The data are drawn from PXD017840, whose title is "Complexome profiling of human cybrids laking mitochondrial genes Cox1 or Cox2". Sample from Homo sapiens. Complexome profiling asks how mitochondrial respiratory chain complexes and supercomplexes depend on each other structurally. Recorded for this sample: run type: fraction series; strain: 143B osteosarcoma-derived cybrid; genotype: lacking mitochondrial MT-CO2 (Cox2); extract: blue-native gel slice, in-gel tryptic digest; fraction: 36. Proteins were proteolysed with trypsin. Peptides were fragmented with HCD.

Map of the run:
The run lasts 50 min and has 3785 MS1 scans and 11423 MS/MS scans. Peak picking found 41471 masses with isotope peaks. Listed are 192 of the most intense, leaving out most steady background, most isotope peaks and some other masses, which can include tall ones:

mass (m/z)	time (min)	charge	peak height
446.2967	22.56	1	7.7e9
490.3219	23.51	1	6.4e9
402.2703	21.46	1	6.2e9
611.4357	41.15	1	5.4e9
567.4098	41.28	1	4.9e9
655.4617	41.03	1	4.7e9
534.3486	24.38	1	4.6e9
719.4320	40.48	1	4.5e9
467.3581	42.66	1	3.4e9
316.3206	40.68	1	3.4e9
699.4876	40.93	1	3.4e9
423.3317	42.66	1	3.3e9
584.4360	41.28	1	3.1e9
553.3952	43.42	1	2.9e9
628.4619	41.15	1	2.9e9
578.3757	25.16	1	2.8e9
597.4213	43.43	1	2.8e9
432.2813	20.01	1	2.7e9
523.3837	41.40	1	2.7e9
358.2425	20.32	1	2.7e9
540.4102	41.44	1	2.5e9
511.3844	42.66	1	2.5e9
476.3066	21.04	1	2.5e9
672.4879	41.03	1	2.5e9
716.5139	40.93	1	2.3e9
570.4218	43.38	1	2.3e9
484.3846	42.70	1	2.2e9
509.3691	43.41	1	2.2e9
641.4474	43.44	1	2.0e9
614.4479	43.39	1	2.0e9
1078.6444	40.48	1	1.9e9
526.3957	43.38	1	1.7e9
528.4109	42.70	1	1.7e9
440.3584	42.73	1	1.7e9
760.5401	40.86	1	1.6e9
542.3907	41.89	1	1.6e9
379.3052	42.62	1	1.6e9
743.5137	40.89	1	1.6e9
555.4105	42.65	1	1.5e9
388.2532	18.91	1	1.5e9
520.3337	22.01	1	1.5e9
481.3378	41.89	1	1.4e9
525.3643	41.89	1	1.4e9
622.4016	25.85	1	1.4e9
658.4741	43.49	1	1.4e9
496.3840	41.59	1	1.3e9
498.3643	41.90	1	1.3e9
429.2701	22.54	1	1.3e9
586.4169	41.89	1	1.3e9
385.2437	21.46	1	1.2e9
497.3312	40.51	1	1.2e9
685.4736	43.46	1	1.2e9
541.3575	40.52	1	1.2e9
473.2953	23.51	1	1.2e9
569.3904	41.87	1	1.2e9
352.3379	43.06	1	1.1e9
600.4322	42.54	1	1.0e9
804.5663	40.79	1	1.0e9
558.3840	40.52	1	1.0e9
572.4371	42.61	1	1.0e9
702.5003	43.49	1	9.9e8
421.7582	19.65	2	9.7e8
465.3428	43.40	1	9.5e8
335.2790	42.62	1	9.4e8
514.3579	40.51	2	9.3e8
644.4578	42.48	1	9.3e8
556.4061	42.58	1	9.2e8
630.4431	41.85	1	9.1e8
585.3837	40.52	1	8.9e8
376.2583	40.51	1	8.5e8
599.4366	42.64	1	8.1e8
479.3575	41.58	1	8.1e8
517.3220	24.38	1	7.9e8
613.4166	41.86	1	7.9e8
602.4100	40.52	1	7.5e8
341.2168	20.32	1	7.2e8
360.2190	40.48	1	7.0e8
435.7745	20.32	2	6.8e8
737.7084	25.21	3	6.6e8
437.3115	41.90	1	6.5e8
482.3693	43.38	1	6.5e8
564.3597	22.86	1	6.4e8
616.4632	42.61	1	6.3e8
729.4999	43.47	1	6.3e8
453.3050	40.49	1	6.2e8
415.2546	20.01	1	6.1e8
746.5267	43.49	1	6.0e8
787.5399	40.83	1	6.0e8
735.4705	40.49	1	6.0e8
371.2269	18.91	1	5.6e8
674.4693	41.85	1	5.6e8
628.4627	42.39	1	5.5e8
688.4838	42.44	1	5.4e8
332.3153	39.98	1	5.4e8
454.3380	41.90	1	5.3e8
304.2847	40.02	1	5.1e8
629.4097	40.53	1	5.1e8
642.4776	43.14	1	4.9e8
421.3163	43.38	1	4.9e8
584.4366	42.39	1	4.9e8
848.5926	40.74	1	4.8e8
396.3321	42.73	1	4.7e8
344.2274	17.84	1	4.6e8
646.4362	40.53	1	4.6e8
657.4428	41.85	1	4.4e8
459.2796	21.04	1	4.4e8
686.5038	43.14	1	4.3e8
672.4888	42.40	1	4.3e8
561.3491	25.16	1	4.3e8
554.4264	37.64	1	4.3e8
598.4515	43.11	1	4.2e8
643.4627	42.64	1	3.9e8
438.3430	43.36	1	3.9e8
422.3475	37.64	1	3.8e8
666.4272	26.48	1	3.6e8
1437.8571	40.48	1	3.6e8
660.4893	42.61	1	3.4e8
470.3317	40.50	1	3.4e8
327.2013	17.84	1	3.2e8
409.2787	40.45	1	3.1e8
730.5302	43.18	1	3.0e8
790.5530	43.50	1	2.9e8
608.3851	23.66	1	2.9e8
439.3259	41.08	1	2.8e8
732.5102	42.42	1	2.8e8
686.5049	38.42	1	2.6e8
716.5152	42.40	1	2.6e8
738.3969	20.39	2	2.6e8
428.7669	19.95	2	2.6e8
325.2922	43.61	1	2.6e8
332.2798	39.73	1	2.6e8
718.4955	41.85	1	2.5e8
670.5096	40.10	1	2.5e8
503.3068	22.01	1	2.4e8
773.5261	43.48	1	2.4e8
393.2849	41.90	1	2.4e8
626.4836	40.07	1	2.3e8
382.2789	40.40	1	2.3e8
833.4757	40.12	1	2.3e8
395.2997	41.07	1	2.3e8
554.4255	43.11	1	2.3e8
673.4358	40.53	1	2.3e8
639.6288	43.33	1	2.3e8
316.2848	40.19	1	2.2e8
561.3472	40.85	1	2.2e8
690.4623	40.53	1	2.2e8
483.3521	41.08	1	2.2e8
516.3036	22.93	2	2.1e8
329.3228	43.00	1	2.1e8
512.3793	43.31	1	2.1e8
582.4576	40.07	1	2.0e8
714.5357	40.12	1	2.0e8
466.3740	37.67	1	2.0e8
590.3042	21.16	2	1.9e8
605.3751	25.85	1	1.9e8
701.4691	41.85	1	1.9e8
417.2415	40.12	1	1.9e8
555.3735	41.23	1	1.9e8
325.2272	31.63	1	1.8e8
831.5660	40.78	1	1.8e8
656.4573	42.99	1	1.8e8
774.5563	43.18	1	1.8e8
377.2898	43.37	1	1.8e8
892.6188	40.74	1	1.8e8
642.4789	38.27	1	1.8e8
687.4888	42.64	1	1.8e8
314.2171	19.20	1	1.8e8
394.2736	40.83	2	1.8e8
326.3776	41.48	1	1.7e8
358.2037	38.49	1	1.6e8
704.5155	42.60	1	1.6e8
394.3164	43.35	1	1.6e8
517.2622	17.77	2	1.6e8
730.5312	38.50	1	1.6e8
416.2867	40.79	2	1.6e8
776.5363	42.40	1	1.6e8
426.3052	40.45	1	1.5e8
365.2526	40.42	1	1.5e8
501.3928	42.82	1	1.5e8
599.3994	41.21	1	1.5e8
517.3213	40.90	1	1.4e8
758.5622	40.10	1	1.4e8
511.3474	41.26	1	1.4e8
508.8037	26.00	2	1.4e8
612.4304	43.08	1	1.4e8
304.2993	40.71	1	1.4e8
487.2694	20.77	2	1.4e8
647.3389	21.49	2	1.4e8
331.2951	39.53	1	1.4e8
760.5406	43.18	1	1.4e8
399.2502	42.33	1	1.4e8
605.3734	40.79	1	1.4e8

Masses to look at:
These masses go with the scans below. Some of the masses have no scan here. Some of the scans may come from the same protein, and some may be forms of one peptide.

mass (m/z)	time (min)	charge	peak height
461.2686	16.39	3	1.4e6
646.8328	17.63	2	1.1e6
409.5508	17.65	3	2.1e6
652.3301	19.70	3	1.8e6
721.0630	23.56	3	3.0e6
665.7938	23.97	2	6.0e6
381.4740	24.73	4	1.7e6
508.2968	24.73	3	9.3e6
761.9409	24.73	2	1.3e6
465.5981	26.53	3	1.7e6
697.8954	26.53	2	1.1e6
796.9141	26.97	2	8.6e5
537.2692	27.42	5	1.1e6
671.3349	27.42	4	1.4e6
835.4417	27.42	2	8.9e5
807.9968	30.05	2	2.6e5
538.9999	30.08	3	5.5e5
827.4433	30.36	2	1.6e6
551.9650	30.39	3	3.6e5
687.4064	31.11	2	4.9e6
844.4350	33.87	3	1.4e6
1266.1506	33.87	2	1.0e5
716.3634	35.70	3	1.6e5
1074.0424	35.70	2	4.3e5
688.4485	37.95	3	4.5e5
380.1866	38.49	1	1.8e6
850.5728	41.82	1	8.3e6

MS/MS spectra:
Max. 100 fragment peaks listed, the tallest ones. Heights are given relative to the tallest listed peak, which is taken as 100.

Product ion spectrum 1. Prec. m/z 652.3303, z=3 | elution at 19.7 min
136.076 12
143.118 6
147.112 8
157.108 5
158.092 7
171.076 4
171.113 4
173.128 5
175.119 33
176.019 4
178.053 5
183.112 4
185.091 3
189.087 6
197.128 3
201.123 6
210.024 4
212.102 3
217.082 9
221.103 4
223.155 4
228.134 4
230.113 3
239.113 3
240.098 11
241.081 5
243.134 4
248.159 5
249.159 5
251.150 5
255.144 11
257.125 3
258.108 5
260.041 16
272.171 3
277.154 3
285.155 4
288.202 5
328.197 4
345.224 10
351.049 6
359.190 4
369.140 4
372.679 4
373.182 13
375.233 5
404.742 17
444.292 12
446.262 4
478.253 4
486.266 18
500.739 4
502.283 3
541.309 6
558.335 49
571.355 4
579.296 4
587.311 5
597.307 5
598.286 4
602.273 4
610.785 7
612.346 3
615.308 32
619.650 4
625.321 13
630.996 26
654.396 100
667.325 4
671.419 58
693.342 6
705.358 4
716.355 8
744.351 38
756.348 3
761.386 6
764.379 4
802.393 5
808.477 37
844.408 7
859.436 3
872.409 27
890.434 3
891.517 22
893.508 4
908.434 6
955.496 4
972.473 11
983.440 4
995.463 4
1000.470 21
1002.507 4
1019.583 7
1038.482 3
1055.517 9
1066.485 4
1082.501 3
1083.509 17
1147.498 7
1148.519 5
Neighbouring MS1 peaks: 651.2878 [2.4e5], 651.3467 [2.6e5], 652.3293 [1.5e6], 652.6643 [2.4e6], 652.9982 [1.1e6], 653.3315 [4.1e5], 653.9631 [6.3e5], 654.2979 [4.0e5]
Peak identities: y1 = 175.12, y2 = 288.20, y3 = 345.22, y4 = 444.29, y5 = 558.34, y6 = 671.42, y7 = 808.48, y7^2 = 404.74, b3 = 373.18, b4 = 486.27, b5 = 615.31, b6 = 744.35, b6^2 = 372.68, b7 = 872.41, b8 = 1000.47, b8^2 = 500.74, b9 = 1147.50, b12^2 = 756.35, y1-H2O = 157.11, y1-NH3 = 158.09, y3-NH3 = 328.20, y5-NH3 = 541.31, y6-NH3 = 654.40, y8-CH4SO = 891.52, b5-NH3 = 598.29, b8-NH3 = 983.44, b9-CH4SO = 1083.51, a5 = 587.31, a6 = 716.36, a7 = 844.41, a8 = 972.47, parent-CH4SO^3 = 631.00, internal GL-CO = 143.12, internal GL = 171.11, internal SE-CO = 189.09, internal SE = 217.08, internal HL-CO = 223.16, internal LN = 228.13, internal EQ-CO = 230.11, internal EQ-H2O = 240.10, internal EL = 243.13, internal HL = 251.15, internal QQ = 257.13, internal EQ = 258.11
Candidate: RSELEEQQM(+15.99)HLNVGLR, probability 99%

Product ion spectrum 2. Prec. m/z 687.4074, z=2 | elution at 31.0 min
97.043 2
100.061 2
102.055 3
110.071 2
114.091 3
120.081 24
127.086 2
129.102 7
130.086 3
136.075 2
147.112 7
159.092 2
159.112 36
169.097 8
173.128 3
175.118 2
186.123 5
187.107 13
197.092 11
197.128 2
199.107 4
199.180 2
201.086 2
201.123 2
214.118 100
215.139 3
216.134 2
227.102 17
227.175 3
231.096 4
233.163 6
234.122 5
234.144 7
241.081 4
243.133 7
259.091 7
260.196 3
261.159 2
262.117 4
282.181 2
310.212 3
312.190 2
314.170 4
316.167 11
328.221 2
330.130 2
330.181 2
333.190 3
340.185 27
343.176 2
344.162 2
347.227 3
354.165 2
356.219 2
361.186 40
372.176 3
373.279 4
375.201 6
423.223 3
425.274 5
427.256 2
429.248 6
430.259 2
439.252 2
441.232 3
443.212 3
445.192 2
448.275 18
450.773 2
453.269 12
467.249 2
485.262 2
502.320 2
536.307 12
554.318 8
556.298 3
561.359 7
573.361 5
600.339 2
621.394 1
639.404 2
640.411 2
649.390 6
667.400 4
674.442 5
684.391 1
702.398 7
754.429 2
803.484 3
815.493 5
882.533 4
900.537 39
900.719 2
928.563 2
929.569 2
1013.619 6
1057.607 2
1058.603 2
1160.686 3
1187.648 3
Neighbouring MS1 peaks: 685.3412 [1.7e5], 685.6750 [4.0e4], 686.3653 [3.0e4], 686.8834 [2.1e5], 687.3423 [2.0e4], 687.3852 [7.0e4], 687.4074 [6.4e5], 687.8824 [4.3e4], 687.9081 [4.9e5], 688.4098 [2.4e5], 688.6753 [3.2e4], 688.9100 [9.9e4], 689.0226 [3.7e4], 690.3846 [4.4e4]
Peak identities: y1 = 147.11, y2 = 234.14, y3 = 347.23, y4 = 448.28, y5 = 561.36, y6 = 674.44, y7 = 803.48, y8 = 900.54, y8^2 = 450.77, y9 = 1013.62, y10 = 1160.69, b2 = 214.12, b3 = 361.19, y1-H2O = 129.10, y1-NH3 = 130.09, y2-H2O = 216.13, y8-H2O = 882.53, b2-NH3 = 197.09, b3-H2O = 343.18, b3-NH3 = 344.16, a2 = 186.12, a3 = 333.19, internal LS-CO = 173.13, internal IT-H2O = 197.13, internal PE-CO = 199.11, internal II-CO = 199.18, internal LS = 201.12, internal IT = 215.14, internal PE = 227.10, internal II = 227.18, internal FL-CO = 233.16, internal NF-CO = 234.12, internal EI = 243.13, internal FL = 261.16, internal NF = 262.12, internal IIT-H2O = 310.21, internal IIT = 328.22, internal LPE = 340.19, internal EII = 356.22, internal NFL = 375.20, internal LPEI = 453.27, internal PEIIT = 554.32, internal PEIITL = 667.40, immonium E = 102.06, immonium F = 120.08
Candidate: VNFLPEIITLSK, probability 99%

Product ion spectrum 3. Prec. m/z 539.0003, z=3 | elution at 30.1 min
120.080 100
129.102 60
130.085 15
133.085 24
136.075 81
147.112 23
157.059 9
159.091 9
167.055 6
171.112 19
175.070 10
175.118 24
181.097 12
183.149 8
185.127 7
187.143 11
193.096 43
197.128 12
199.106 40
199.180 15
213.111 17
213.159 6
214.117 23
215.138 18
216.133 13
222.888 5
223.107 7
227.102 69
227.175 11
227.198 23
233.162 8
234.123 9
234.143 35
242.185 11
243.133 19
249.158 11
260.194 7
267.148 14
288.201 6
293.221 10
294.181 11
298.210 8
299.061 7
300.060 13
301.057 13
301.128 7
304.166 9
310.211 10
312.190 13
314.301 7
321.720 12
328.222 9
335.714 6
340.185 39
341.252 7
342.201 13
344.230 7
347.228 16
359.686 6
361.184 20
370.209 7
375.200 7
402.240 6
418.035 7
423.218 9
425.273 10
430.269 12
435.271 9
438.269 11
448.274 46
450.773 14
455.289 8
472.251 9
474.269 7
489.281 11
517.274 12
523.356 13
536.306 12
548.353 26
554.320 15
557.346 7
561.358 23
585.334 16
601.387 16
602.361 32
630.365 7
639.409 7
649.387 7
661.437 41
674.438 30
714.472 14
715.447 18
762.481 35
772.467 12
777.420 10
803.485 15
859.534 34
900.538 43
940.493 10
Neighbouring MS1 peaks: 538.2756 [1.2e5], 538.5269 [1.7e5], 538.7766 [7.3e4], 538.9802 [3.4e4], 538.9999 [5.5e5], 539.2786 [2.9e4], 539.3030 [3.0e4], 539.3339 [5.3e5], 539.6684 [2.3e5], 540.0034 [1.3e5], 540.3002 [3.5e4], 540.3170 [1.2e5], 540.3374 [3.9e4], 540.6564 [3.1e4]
Compared with scan 2, the neutral mass is about 241.18 Da heavier. The peaks in common include scan 2's y2, y3, y4, y5, y6, y7, y8 and y8^2. Shifted by that mass: that scan's b2 to 455.29 (b4 here), b3 to 602.36 (b5 here).
Peak identities: y1 = 147.11, y2 = 234.14, y3 = 347.23, y4 = 448.27, y5 = 561.36, y6 = 674.44, y7 = 803.49, y7^2 = 402.24, y8 = 900.54, y8^2 = 450.77, b2 = 242.19, b3 = 341.25, b4 = 455.29, b5 = 602.36, b6 = 715.45, y1-H2O = 129.10, y1-NH3 = 130.09, y2-H2O = 216.13, y4-H2O = 430.27, b4-NH3 = 438.27, b5-NH3 = 585.33, internal IIT-H2O = 310.21, internal IIT = 328.22, internal LPE = 340.19, internal VNF = 361.18, internal NFL = 375.20, internal NFLP = 472.25, internal VNFL = 474.27, internal KVNF = 489.28, immonium F = 120.08
Candidate: LKVNFLPEIITLSK, probability 99%

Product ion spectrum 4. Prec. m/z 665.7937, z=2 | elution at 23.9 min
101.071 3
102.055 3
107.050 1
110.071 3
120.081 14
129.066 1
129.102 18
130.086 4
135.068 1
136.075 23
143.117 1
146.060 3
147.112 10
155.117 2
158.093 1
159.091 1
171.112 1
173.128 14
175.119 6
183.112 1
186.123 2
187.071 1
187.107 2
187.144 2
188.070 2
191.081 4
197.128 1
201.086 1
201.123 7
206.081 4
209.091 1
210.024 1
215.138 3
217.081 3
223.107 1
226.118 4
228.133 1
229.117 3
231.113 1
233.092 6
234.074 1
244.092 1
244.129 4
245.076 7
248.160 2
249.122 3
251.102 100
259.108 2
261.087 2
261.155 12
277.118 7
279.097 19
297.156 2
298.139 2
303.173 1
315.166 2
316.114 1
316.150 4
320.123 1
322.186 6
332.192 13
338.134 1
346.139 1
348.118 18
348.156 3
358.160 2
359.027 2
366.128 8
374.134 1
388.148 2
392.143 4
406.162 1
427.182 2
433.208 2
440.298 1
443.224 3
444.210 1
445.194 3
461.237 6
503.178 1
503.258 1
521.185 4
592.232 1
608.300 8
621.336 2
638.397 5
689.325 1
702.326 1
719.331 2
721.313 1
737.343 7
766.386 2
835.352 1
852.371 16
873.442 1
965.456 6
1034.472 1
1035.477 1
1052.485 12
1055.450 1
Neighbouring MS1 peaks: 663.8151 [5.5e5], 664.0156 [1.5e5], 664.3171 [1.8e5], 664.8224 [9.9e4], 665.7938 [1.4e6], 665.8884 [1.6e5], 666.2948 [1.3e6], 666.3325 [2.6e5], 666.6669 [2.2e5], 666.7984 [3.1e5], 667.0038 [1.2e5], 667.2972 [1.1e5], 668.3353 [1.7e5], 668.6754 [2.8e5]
Peak identities: y1 = 147.11, y2 = 261.16, y3 = 332.19, y4 = 461.24, y5 = 608.30, y6 = 737.34, y7 = 852.37, y8 = 965.46, y9 = 1052.49, b2 = 279.10, b3 = 366.13, y1-H2O = 129.10, y1-NH3 = 130.09, y2-NH3 = 244.13, y3-NH3 = 315.17, y4-H2O = 443.22, y4-NH3 = 444.21, y6-H2O = 719.33, y7-NH3 = 835.35, y9-H2O = 1034.47, b2-H2O = 261.09, b3-H2O = 348.12, a2 = 251.10, a3 = 338.13, internal SL-CO = 173.13, internal SL-H2O = 183.11, internal EA = 201.09, internal SL = 201.12, internal DE-CO = 217.08, internal LD = 229.12, internal DE = 245.08, internal EF-CO = 249.12, internal EF-H2O = 259.11, internal EF = 277.12, internal SLD-H2O = 298.14, internal SLD = 316.15, internal FEA = 348.16, internal LDE = 358.16, internal DEF-H2O = 374.13, internal EFE-H2O = 388.15, internal DEF = 392.14, internal EFE = 406.16, internal SLDE = 445.19, internal DEFE = 521.19, immonium E = 102.06, immonium F = 120.08, immonium Y = 136.08, y9-H2O iso1 = 1035.48
Candidate: DYSLDEFEANK, probability 99%

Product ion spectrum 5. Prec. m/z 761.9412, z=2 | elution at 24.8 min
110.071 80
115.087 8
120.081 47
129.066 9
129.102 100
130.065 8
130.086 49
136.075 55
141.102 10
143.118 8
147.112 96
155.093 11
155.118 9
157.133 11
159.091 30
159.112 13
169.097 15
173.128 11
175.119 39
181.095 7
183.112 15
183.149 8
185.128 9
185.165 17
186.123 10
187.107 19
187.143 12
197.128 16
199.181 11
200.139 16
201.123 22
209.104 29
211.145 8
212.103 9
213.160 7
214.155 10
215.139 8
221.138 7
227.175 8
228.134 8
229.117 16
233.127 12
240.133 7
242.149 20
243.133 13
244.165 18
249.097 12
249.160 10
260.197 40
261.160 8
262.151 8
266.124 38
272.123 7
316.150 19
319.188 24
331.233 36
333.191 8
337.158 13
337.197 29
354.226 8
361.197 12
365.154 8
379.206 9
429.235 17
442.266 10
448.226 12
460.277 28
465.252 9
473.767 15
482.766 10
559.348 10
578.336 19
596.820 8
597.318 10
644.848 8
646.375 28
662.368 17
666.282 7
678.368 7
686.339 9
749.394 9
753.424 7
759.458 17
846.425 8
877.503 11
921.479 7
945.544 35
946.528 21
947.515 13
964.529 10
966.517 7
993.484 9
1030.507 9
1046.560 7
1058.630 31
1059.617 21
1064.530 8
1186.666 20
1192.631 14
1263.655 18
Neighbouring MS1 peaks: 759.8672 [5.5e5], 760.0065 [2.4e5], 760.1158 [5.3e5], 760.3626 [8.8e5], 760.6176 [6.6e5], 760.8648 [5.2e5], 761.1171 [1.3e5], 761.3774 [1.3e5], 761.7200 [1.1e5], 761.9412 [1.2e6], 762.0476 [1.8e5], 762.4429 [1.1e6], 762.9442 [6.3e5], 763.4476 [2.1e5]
Peak identities: y1 = 147.11, y2 = 260.20, y3 = 331.23, y4 = 460.28, y5 = 559.35, y6 = 646.38, y7 = 759.46, y8 = 945.54, y9 = 1058.63, y10 = 1186.67, y11^2 = 662.37, b2 = 200.14, b3 = 337.20, b4 = 465.25, b5 = 578.34, b7 = 877.50, b8 = 964.53, b8^2 = 482.77, b10 = 1192.63, b10^2 = 596.82, y1-H2O = 129.10, y1-NH3 = 130.09, y4-H2O = 442.27, b2-NH3 = 183.11, b3-H2O = 319.19, b4-NH3 = 448.23, b8-H2O = 946.53, b8-NH3 = 947.52, b8-H2O^2 = 473.77, b9-NH3 = 1046.56, parent-NH3^2 = 753.42, internal AL-CO = 157.13, internal SV-CO = 159.11, internal SV-H2O = 169.10, internal LS-CO = 173.13, internal AL = 185.13, internal SV = 187.11, internal LS = 201.12, internal AH = 209.10, internal QL-CO = 214.16, internal VE = 229.12, internal QL = 242.15, internal HQ = 266.12, internal SVE = 316.15, internal AHQ = 337.16, internal HQL = 379.21, internal LSVE = 429.24, immonium H = 110.07, immonium W = 159.09, b10^2 iso1 = 597.32
Candidate: KAHQLWLSVEALK, probability 99%

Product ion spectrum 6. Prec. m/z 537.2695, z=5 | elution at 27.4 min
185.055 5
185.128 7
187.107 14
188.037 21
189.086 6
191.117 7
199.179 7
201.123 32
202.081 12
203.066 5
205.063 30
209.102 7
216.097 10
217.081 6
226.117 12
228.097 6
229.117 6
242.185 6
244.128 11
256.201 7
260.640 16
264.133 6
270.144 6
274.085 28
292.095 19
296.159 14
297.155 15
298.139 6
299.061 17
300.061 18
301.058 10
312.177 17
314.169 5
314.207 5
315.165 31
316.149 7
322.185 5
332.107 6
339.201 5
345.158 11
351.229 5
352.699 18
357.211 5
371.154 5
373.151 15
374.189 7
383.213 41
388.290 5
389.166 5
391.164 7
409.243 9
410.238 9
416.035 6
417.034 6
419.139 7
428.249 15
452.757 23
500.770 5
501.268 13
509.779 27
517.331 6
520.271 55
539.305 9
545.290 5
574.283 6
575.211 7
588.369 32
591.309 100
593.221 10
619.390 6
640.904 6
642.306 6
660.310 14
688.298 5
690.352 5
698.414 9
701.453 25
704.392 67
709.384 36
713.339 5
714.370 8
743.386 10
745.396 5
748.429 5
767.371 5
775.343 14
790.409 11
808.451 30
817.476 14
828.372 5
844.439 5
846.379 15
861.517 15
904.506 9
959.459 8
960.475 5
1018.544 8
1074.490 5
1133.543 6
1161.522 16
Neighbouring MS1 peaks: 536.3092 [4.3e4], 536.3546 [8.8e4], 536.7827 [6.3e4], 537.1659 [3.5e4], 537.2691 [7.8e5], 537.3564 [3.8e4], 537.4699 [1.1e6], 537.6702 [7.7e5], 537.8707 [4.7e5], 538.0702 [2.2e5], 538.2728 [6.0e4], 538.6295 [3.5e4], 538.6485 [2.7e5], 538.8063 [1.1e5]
Peak identities: y2 = 312.18, y3 = 383.21, y4 = 520.27, y4^2 = 260.64, y5 = 591.31, y5^2 = 296.16, y6 = 704.39, y6^2 = 352.70, y7 = 817.48, y7^2 = 409.24, y8 = 904.51, y8^2 = 452.76, y9 = 1018.54, y9^2 = 509.78, b2 = 205.06, b3 = 292.10, b4 = 391.16, b6 = 593.22, b11 = 1133.54, b22^3 = 767.37, y5-NH3 = 574.28, y9-H2O^2 = 500.77, y9-NH3^2 = 501.27, b3-CH4SO = 228.10, b3-H2O = 274.09, b4-H2O = 373.15, b6-H2O = 575.21, b7-CH4SO = 642.31, b7-H2O = 688.30, b8-CH4SO = 713.34, b9-CH4SO = 828.37, internal SD-H2O = 185.06, internal LA = 185.13, internal SV = 187.11, internal ST = 189.09, internal LS = 201.12, internal NS = 202.08, internal SD = 203.07, internal AH = 209.10, internal TD = 217.08, internal DL = 229.12, internal KL = 242.19, internal DK = 244.13, internal SDL-H2O = 298.14, internal SLI = 314.21, internal ADK = 315.17, internal SDL = 316.15, internal IAH = 322.19, internal TDD = 332.11, internal DKL = 357.21, internal SVSD = 389.17, internal STDD = 419.14, internal LADK = 428.25
Candidate: GM(+15.99)SVSDLADKLSTDDLNSLIAHAHR, probability 99%

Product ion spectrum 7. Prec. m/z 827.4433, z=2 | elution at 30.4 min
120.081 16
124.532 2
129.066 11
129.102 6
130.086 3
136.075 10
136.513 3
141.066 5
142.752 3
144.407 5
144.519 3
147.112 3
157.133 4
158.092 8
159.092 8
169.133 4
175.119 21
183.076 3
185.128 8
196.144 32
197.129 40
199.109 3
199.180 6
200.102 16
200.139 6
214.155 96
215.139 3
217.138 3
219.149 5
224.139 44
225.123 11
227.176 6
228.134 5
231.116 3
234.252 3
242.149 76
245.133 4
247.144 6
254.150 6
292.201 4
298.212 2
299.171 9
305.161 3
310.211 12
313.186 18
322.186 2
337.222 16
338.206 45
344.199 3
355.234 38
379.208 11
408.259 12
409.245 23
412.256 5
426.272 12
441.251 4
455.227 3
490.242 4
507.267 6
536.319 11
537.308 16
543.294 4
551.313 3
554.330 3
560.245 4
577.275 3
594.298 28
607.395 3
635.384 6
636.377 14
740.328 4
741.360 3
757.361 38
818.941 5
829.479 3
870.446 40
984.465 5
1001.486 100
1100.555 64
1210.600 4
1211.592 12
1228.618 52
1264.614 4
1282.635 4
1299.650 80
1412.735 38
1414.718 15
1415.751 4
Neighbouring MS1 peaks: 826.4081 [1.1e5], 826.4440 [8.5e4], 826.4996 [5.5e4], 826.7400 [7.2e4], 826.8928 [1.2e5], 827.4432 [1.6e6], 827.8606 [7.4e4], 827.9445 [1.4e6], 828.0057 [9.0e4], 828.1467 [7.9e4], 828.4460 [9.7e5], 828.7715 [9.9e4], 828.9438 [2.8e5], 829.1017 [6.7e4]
Peak identities: y1 = 175.12, y2 = 322.19, y3 = 379.21, y4 = 507.27, y5 = 594.30, y6 = 757.36, y7 = 870.45, y8 = 1001.49, y9 = 1100.56, y10 = 1228.62, y11 = 1299.65, y12 = 1412.74, b2 = 242.15, b3 = 355.23, b4 = 426.27, b5 = 554.33, y1-NH3 = 158.09, y2-NH3 = 305.16, y4-NH3 = 490.24, y5-NH3 = 577.28, y8-NH3 = 984.47, y10-H2O = 1210.60, y10-NH3 = 1211.59, y11-NH3 = 1282.64, b2-H2O = 224.14, b2-NH3 = 225.12, b3-H2O = 337.22, b3-NH3 = 338.21, b4-H2O = 408.26, b4-NH3 = 409.25, b5-H2O = 536.32, b5-NH3 = 537.31, b6-H2O = 635.38, b6-NH3 = 636.38, a2 = 214.16, internal IA-CO = 157.13, internal IA = 185.13, internal LI-CO = 199.18, internal AQ = 200.10, internal QV-CO = 200.14, internal ML-CO = 217.14, internal LI = 227.18, internal QV = 228.13, internal VM = 231.12, internal ML = 245.13, internal LIA = 298.21, internal AQV = 299.17, internal IAQ = 313.19, internal VML = 344.20, internal IAQV = 412.26, immonium F = 120.08, immonium Y = 136.08
Candidate: QLIAQVMLYSQGFR, probability 99%

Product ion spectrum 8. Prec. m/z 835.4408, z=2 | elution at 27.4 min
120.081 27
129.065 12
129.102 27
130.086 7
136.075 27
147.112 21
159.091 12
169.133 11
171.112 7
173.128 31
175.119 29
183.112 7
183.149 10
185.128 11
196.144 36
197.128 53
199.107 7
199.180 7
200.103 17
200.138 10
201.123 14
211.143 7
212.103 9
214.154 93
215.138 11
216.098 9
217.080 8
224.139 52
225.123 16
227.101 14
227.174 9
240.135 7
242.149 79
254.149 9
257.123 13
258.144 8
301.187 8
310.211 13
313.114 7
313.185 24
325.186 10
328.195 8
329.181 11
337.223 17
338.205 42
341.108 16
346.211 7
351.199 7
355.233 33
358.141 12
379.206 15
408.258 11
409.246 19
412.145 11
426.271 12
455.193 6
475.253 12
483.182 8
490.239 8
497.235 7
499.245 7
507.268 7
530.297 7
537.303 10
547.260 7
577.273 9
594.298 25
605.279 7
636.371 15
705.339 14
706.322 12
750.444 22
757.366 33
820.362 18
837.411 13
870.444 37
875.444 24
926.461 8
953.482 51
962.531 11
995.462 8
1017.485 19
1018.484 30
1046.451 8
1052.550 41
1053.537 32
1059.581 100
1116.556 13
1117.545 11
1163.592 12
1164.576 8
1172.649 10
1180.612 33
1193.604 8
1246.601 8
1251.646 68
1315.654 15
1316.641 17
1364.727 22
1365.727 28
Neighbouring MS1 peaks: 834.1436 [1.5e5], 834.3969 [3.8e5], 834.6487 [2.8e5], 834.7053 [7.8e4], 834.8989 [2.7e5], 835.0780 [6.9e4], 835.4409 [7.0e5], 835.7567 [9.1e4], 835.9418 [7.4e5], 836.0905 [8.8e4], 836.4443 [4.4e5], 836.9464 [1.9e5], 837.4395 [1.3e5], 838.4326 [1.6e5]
Against scan 7, this peptide measures about 15.99 Da heavier. The peaks in common include that scan's b3, b4, y1, y3, y4, y5, y6 and y7. Moved by the same mass: scan 7's y8 to 1017.49, y9 to 1116.56, y11 to 1315.65.
Peak identities: y1 = 175.12, y3 = 379.21, y4 = 507.27, y5 = 594.30, y6 = 757.37, y7 = 870.44, y8 = 1017.49, y9 = 1116.56, y11 = 1315.65, b2 = 242.15, b3 = 355.23, b4 = 426.27, b10 = 1163.59, y4-NH3 = 490.24, y5-NH3 = 577.27, y8-CH4SO = 953.48, y9-CH4SO = 1052.55, y10-CH4SO = 1180.61, y11-CH4SO = 1251.65, y12-CH4SO = 1364.73, b2-H2O = 224.14, b2-NH3 = 225.12, b3-H2O = 337.22, b3-NH3 = 338.21, b4-H2O = 408.26, b4-NH3 = 409.25, b5-NH3 = 537.30, b6-NH3 = 636.37, a2 = 214.15, internal IAQ = 313.19, immonium F = 120.08, immonium Y = 136.08, y12-CH4SO iso1 = 1365.73
Candidate: QLIAQVM(+15.99)LYSQGFR, probability 99%

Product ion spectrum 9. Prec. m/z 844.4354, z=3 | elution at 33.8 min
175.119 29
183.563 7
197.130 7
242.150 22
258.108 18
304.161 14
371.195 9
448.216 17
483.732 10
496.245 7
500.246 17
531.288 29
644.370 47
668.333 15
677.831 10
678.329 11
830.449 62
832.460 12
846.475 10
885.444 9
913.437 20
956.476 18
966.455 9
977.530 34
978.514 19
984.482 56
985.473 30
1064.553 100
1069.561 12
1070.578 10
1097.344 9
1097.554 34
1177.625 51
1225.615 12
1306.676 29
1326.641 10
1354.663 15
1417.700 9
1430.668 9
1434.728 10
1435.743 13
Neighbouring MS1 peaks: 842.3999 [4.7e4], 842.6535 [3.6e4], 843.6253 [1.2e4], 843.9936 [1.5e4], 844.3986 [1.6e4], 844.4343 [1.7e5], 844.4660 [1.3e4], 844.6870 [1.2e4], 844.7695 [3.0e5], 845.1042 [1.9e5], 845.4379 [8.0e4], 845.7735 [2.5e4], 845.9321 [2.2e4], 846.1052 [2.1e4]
Peak identities: y1 = 175.12, y2 = 304.16, y4 = 531.29, y5 = 644.37, y6 = 830.45, y7 = 977.53, y8 = 1064.55, y9 = 1177.63, y10 = 1306.68, y11 = 1434.73, b4 = 500.25, b6 = 668.33, b9 = 913.44, b10 = 984.48, b11 = 1097.55, b12 = 1225.62, b13 = 1354.66, b13^2 = 677.83, y11-NH3 = 1417.70, b9-H2O^2 = 448.22, b10-H2O = 966.46, b10-H2O^2 = 483.73, a9 = 885.44, a10 = 956.48, a11 = 1069.56, internal LQ = 242.15, internal QE = 258.11, internal LQE = 371.20, b13^2 iso1 = 678.33, y11 iso1 = 1435.74
Candidate: LDRDPASGTALQEISFWLNLER, probability 99%

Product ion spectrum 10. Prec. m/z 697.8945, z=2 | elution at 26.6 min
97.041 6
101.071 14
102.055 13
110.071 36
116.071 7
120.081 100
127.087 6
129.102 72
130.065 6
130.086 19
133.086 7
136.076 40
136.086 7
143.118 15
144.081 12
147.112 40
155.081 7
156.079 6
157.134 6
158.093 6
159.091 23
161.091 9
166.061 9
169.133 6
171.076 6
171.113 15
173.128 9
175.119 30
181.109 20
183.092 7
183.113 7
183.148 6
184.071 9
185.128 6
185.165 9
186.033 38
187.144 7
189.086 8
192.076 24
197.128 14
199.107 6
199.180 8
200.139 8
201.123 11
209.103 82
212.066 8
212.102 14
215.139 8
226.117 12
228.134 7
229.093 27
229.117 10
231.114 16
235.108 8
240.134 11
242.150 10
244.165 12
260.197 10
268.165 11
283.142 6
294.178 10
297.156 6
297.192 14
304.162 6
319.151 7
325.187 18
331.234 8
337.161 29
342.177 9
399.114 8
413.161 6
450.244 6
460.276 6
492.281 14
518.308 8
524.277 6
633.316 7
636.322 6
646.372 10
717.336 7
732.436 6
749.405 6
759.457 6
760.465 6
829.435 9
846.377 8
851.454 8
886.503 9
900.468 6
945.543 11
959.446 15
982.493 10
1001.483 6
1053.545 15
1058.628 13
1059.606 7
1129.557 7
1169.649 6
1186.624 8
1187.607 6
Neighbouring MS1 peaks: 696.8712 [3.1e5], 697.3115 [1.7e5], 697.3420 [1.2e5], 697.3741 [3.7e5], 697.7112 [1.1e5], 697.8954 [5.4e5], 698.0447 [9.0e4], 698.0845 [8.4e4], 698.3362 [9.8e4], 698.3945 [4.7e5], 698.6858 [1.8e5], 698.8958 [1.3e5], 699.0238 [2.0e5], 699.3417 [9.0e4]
Compared with scan 5, this peptide measures about 128.09 Da lighter. Recurring here: scan 5's y1, y2, y3, y4, y6, y7, y8 and y9. Shifted by that mass: scan 5's b3 to 209.10 (b2 here), b4 to 337.16 (b3 here), b5 to 450.24 (b4 here), b7 to 749.41 (b6 here).
Peak identities: y1 = 147.11, y2 = 260.20, y3 = 331.23, y4 = 460.28, y6 = 646.37, y7 = 759.46, y8 = 945.54, y9 = 1058.63, b2 = 209.10, b3 = 337.16, b4 = 450.24, b5 = 636.32, b6 = 749.41, y1-H2O = 129.10, y1-NH3 = 130.09, y10-NH3 = 1169.65, b3-H2O = 319.15, a2 = 181.11, immonium Q = 101.07, immonium E = 102.06, immonium H = 110.07, immonium W = 159.09
Candidate: AHQLWLSVEALK, probability 99%

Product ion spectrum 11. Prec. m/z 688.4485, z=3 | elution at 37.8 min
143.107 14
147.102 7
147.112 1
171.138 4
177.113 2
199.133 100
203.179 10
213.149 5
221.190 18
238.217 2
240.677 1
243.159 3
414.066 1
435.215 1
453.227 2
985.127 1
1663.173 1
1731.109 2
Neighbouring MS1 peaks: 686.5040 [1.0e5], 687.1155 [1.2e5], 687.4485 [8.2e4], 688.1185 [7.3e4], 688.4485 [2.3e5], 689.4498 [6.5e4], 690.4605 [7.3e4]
Peak identities: no ion series assigned
Candidate: unknown

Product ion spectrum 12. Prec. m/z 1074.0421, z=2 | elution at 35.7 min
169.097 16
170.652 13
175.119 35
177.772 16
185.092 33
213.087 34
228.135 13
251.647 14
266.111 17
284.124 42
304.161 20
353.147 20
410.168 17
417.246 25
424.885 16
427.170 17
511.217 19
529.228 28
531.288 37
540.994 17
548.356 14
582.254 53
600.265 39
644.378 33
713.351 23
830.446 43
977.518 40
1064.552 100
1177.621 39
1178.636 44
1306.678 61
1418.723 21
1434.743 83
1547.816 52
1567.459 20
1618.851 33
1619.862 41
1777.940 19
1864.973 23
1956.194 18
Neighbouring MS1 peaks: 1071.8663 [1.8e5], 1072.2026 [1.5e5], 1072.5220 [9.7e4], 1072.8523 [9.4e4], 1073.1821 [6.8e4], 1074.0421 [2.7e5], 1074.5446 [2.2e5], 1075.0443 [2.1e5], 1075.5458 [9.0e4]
Against scan 9, this peptide measures about 384.21 Da lighter. Shared peaks include that scan's y4, y5, y6, y7, y8, y9, y10 and y11. Shifted by that mass: that scan's b6 to 284.12 (b3 here), b9 to 529.23 (b6 here), b10 to 600.27 (b7 here), b11 to 713.35 (b8 here).
Peak identities: y1 = 175.12, y2 = 304.16, y3 = 417.25, y4 = 531.29, y5 = 644.38, y6 = 830.45, y7 = 977.52, y8 = 1064.55, y9 = 1177.62, y10 = 1306.68, y11 = 1434.74, y12 = 1547.82, y13 = 1618.85, b2 = 213.09, b3 = 284.12, b6 = 529.23, b7 = 600.27, b8 = 713.35, b3-H2O = 266.11, b4-H2O = 353.15, b5-H2O = 410.17, b6-H2O = 511.22, b7-H2O = 582.25, a2 = 185.09, internal PA = 169.10, internal LN = 228.14, y13 iso1 = 1619.86
Candidate: DPASGTALQEISFWLNLER, probability 99%

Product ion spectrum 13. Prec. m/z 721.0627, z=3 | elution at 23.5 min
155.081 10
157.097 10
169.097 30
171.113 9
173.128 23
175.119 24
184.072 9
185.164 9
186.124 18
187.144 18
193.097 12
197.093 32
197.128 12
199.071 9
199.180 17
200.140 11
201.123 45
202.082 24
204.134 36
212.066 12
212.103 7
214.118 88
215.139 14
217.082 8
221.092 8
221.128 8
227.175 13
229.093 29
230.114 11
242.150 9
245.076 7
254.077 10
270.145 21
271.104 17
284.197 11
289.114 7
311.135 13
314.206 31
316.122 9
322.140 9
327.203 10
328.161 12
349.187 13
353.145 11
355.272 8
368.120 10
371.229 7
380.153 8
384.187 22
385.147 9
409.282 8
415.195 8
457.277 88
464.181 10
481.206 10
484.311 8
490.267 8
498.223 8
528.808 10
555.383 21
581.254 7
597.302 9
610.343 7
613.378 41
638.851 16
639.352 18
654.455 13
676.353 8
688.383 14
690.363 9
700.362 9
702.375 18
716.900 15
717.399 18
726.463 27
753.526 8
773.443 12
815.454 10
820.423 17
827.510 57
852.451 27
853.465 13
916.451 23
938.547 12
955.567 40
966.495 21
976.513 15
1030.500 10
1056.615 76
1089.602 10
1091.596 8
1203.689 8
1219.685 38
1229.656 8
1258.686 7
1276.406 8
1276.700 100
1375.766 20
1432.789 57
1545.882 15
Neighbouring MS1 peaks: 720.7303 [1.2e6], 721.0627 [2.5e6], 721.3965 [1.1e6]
Peak identities: y1 = 175.12, y4 = 597.30, y11^2 = 639.35, y12^2 = 717.40, b2 = 215.14, b3 = 314.21, b2-H2O = 197.13, a2 = 187.14
Candidate: LTVDEAVRKGLVGPELH(+57.02)DR, probability 20%; or LTVDEAVRKGLVGPELHD(+57.02)R, probability 15%
The peaks do not settle the modification site.

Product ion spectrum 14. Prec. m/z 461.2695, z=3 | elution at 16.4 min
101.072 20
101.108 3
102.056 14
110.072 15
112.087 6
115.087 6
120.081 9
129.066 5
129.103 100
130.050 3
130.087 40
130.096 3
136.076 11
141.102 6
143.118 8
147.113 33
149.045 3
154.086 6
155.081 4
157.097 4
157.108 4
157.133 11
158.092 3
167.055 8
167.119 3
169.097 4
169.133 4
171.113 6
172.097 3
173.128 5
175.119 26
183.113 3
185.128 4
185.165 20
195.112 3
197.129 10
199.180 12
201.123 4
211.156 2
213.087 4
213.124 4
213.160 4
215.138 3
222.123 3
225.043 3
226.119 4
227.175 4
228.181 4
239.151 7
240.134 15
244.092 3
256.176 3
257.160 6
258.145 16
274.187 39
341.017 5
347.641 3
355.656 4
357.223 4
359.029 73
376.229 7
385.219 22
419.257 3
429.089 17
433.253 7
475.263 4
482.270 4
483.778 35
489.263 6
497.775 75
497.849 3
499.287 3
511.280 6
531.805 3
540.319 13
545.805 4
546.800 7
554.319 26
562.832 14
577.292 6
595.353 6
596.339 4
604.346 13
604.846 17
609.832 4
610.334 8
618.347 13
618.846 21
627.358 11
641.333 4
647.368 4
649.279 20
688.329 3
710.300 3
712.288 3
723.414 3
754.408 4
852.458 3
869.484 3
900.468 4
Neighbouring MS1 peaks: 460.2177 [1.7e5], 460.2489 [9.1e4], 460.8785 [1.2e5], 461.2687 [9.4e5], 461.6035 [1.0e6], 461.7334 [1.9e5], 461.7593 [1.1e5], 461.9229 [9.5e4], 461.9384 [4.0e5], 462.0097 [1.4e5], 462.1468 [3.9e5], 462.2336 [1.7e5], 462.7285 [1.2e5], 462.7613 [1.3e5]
Peak identities: y1 = 147.11, y8^2 = 499.29, b2 = 256.18, b3 = 385.22, b4 = 482.27, b5 = 595.35, b6^2 = 376.23, b7^2 = 433.25, b8^2 = 497.78, b9^2 = 554.32, b10^2 = 618.35, y1-H2O = 129.10, y1-NH3 = 130.09, y2-H2O = 257.16, y2-NH3 = 258.15, y10-H2O^2 = 604.35, y10-NH3^2 = 604.85, b2-NH3 = 239.15, b2-NH3^2 = 120.08, b8-NH3^2 = 489.26, b9-NH3^2 = 545.81, b10-NH3^2 = 609.83, a2 = 228.18, a3 = 357.22, internal PLRNE = 610.33, internal PLRNEL = 723.41, immonium Q = 101.07, immonium K = 101.11, immonium E = 102.06, immonium R-NH3 = 112.09
Candidate: RVEPLRNELQK, probability 99%

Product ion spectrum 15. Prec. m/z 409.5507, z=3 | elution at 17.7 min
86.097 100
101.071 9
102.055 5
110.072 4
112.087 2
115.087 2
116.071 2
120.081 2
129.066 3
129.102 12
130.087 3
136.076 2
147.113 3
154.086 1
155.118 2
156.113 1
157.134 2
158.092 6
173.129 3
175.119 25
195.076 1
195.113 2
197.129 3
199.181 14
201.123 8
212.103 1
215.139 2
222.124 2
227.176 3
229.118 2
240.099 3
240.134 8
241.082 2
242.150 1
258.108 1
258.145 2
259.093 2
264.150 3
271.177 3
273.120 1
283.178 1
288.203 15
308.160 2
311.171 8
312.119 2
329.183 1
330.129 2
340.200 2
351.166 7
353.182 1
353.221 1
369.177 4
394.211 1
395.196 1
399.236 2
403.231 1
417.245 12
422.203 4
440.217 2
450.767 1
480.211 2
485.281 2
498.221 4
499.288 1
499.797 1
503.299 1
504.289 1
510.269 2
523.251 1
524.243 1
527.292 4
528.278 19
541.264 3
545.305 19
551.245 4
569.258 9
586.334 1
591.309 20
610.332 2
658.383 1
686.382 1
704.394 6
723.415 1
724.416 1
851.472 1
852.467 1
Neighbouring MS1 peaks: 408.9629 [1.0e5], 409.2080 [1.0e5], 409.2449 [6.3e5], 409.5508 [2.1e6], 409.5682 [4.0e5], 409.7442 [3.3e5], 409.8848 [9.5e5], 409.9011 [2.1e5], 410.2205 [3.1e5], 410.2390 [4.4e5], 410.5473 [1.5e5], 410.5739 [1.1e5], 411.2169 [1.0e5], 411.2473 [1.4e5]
Peak identities: y1 = 175.12, y3 = 417.25, y4 = 545.31, y5 = 658.38, b3 = 353.18, b5 = 569.26, y1-NH3 = 158.09, y3-H2O = 399.24, y4-H2O = 527.29, y4-NH3 = 528.28, y4-H2O^2 = 264.15, b5-H2O = 551.25, a2 = 197.13, a5 = 541.26, internal SL-CO = 173.13, internal SL = 201.12, internal QE-H2O = 240.10, internal LQ = 242.15, internal QE = 258.11, internal SLQ-H2O = 311.17, internal SLQ = 329.18, immonium L/I = 86.10, immonium Q = 101.07, immonium E = 102.06, immonium R-NH3 = 112.09
Candidate: (-17.03)-QLQESLQIER, probability 75%; or (-17.03)-QLQESLQEIR, probability 25%
The order of two neighbouring residues is in doubt.

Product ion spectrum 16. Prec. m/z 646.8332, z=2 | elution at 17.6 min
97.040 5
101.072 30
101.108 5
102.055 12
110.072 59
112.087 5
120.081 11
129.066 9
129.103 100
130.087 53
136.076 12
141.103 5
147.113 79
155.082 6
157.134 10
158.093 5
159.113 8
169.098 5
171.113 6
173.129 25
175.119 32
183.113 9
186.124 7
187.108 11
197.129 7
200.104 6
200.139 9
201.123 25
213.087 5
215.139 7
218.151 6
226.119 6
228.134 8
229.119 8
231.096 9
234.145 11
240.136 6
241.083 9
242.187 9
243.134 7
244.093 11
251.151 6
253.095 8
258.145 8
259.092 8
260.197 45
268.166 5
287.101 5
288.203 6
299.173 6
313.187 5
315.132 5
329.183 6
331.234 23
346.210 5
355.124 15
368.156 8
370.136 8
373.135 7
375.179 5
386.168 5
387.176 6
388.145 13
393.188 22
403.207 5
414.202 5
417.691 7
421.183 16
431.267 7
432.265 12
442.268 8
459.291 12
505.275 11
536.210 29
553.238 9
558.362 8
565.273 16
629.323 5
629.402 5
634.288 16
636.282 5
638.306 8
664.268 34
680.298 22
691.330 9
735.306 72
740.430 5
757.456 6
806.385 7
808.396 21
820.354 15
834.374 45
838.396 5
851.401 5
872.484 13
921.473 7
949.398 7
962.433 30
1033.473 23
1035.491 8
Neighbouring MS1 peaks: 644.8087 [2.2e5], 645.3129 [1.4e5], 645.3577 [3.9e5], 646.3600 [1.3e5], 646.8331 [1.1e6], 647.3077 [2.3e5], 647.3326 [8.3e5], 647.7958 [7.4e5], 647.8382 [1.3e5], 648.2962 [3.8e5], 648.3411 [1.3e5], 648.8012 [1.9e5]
Peak identities: y1 = 147.11, y2 = 260.20, y3 = 331.23, y4 = 459.29, y5 = 558.36, y6 = 629.40, y7 = 757.46, y8 = 872.48, y9^2 = 505.28, b4 = 421.18, b5 = 536.21, b6 = 664.27, b7 = 735.31, b7^2 = 368.16, b8 = 834.37, b8^2 = 417.69, b9 = 962.43, b10 = 1033.47, y1-H2O = 129.10, y1-NH3 = 130.09, y2-H2O = 242.19, y4-NH3 = 442.27, y7-NH3 = 740.43, b11-NH3^2 = 565.27, a2 = 155.08, a4 = 393.19, a8 = 806.39, internal AV = 171.11, internal QA = 200.10, internal VQ-CO = 200.14, internal VQ = 228.13, internal DQ = 244.09, internal HD = 253.10, internal QAV = 299.17, internal QAL = 313.19, internal DQA = 315.13, immonium Q = 101.07, immonium K = 101.11, immonium H = 110.07
Candidate: (-17.03)-QATHDQAVQALK, probability 99%

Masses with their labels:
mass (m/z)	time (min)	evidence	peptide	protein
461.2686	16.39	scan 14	RVEPLRNELQK	DYNC1H1
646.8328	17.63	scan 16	(-17.03)-QATHDQAVQALK	SNTB2
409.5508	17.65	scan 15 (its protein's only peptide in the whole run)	(-17.03)-QLQESLQIER (uncertain)	CENPE, if the peptide is right (rests on one peptide)
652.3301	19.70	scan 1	RSELEEQQM(+15.99)HLNVGLR	DYNC1H1
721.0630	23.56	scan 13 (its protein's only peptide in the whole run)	LTVDEAVRKGLVGPELH(+57.02)DR (only a guess)	PLEC, if the peptide is right (rests on one peptide)
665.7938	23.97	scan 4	DYSLDEFEANK	MYOF
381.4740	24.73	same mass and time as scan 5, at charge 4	KAHQLWLSVEALK	IMMT
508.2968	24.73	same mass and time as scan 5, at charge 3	KAHQLWLSVEALK	IMMT
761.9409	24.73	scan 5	KAHQLWLSVEALK	IMMT
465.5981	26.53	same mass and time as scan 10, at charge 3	AHQLWLSVEALK	IMMT
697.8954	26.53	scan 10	AHQLWLSVEALK	IMMT
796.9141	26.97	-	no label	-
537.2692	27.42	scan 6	GM(+15.99)SVSDLADKLSTDDLNSLIAHAHR	IMMT
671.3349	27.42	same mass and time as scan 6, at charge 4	GM(+15.99)SVSDLADKLSTDDLNSLIAHAHR	IMMT
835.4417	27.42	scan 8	QLIAQVM(+15.99)LYSQGFR	DYNC1H1
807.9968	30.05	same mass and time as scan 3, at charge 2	LKVNFLPEIITLSK	DYNC1H1
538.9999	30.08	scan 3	LKVNFLPEIITLSK	DYNC1H1
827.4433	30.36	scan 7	QLIAQVMLYSQGFR	DYNC1H1
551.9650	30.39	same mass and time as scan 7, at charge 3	QLIAQVMLYSQGFR	DYNC1H1
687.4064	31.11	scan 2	VNFLPEIITLSK	DYNC1H1
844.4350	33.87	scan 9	LDRDPASGTALQEISFWLNLER	DYNC1H1
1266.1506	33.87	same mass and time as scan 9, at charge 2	LDRDPASGTALQEISFWLNLER	DYNC1H1
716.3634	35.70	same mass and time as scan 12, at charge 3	DPASGTALQEISFWLNLER	DYNC1H1
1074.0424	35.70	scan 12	DPASGTALQEISFWLNLER	DYNC1H1
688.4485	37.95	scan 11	no label	-
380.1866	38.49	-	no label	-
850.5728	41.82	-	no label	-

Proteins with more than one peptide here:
- Scans 1, 2, 3, 7, 8, 9, 12 and 14: 7 peptides of Cytoplasmic dynein 1 heavy chain 1 (DYNC1H1, Q14204). These scans cover residues 262-283, 735-748, 2047-2060, 3191-3206 and 3408-3418 of its 4646 residues.
- Scans 5, 6 and 10: 3 peptides of MICOS complex subunit MIC60 (IMMT, Q16891). These scans cover residues 386-410 and 565-577 of its 758 residues.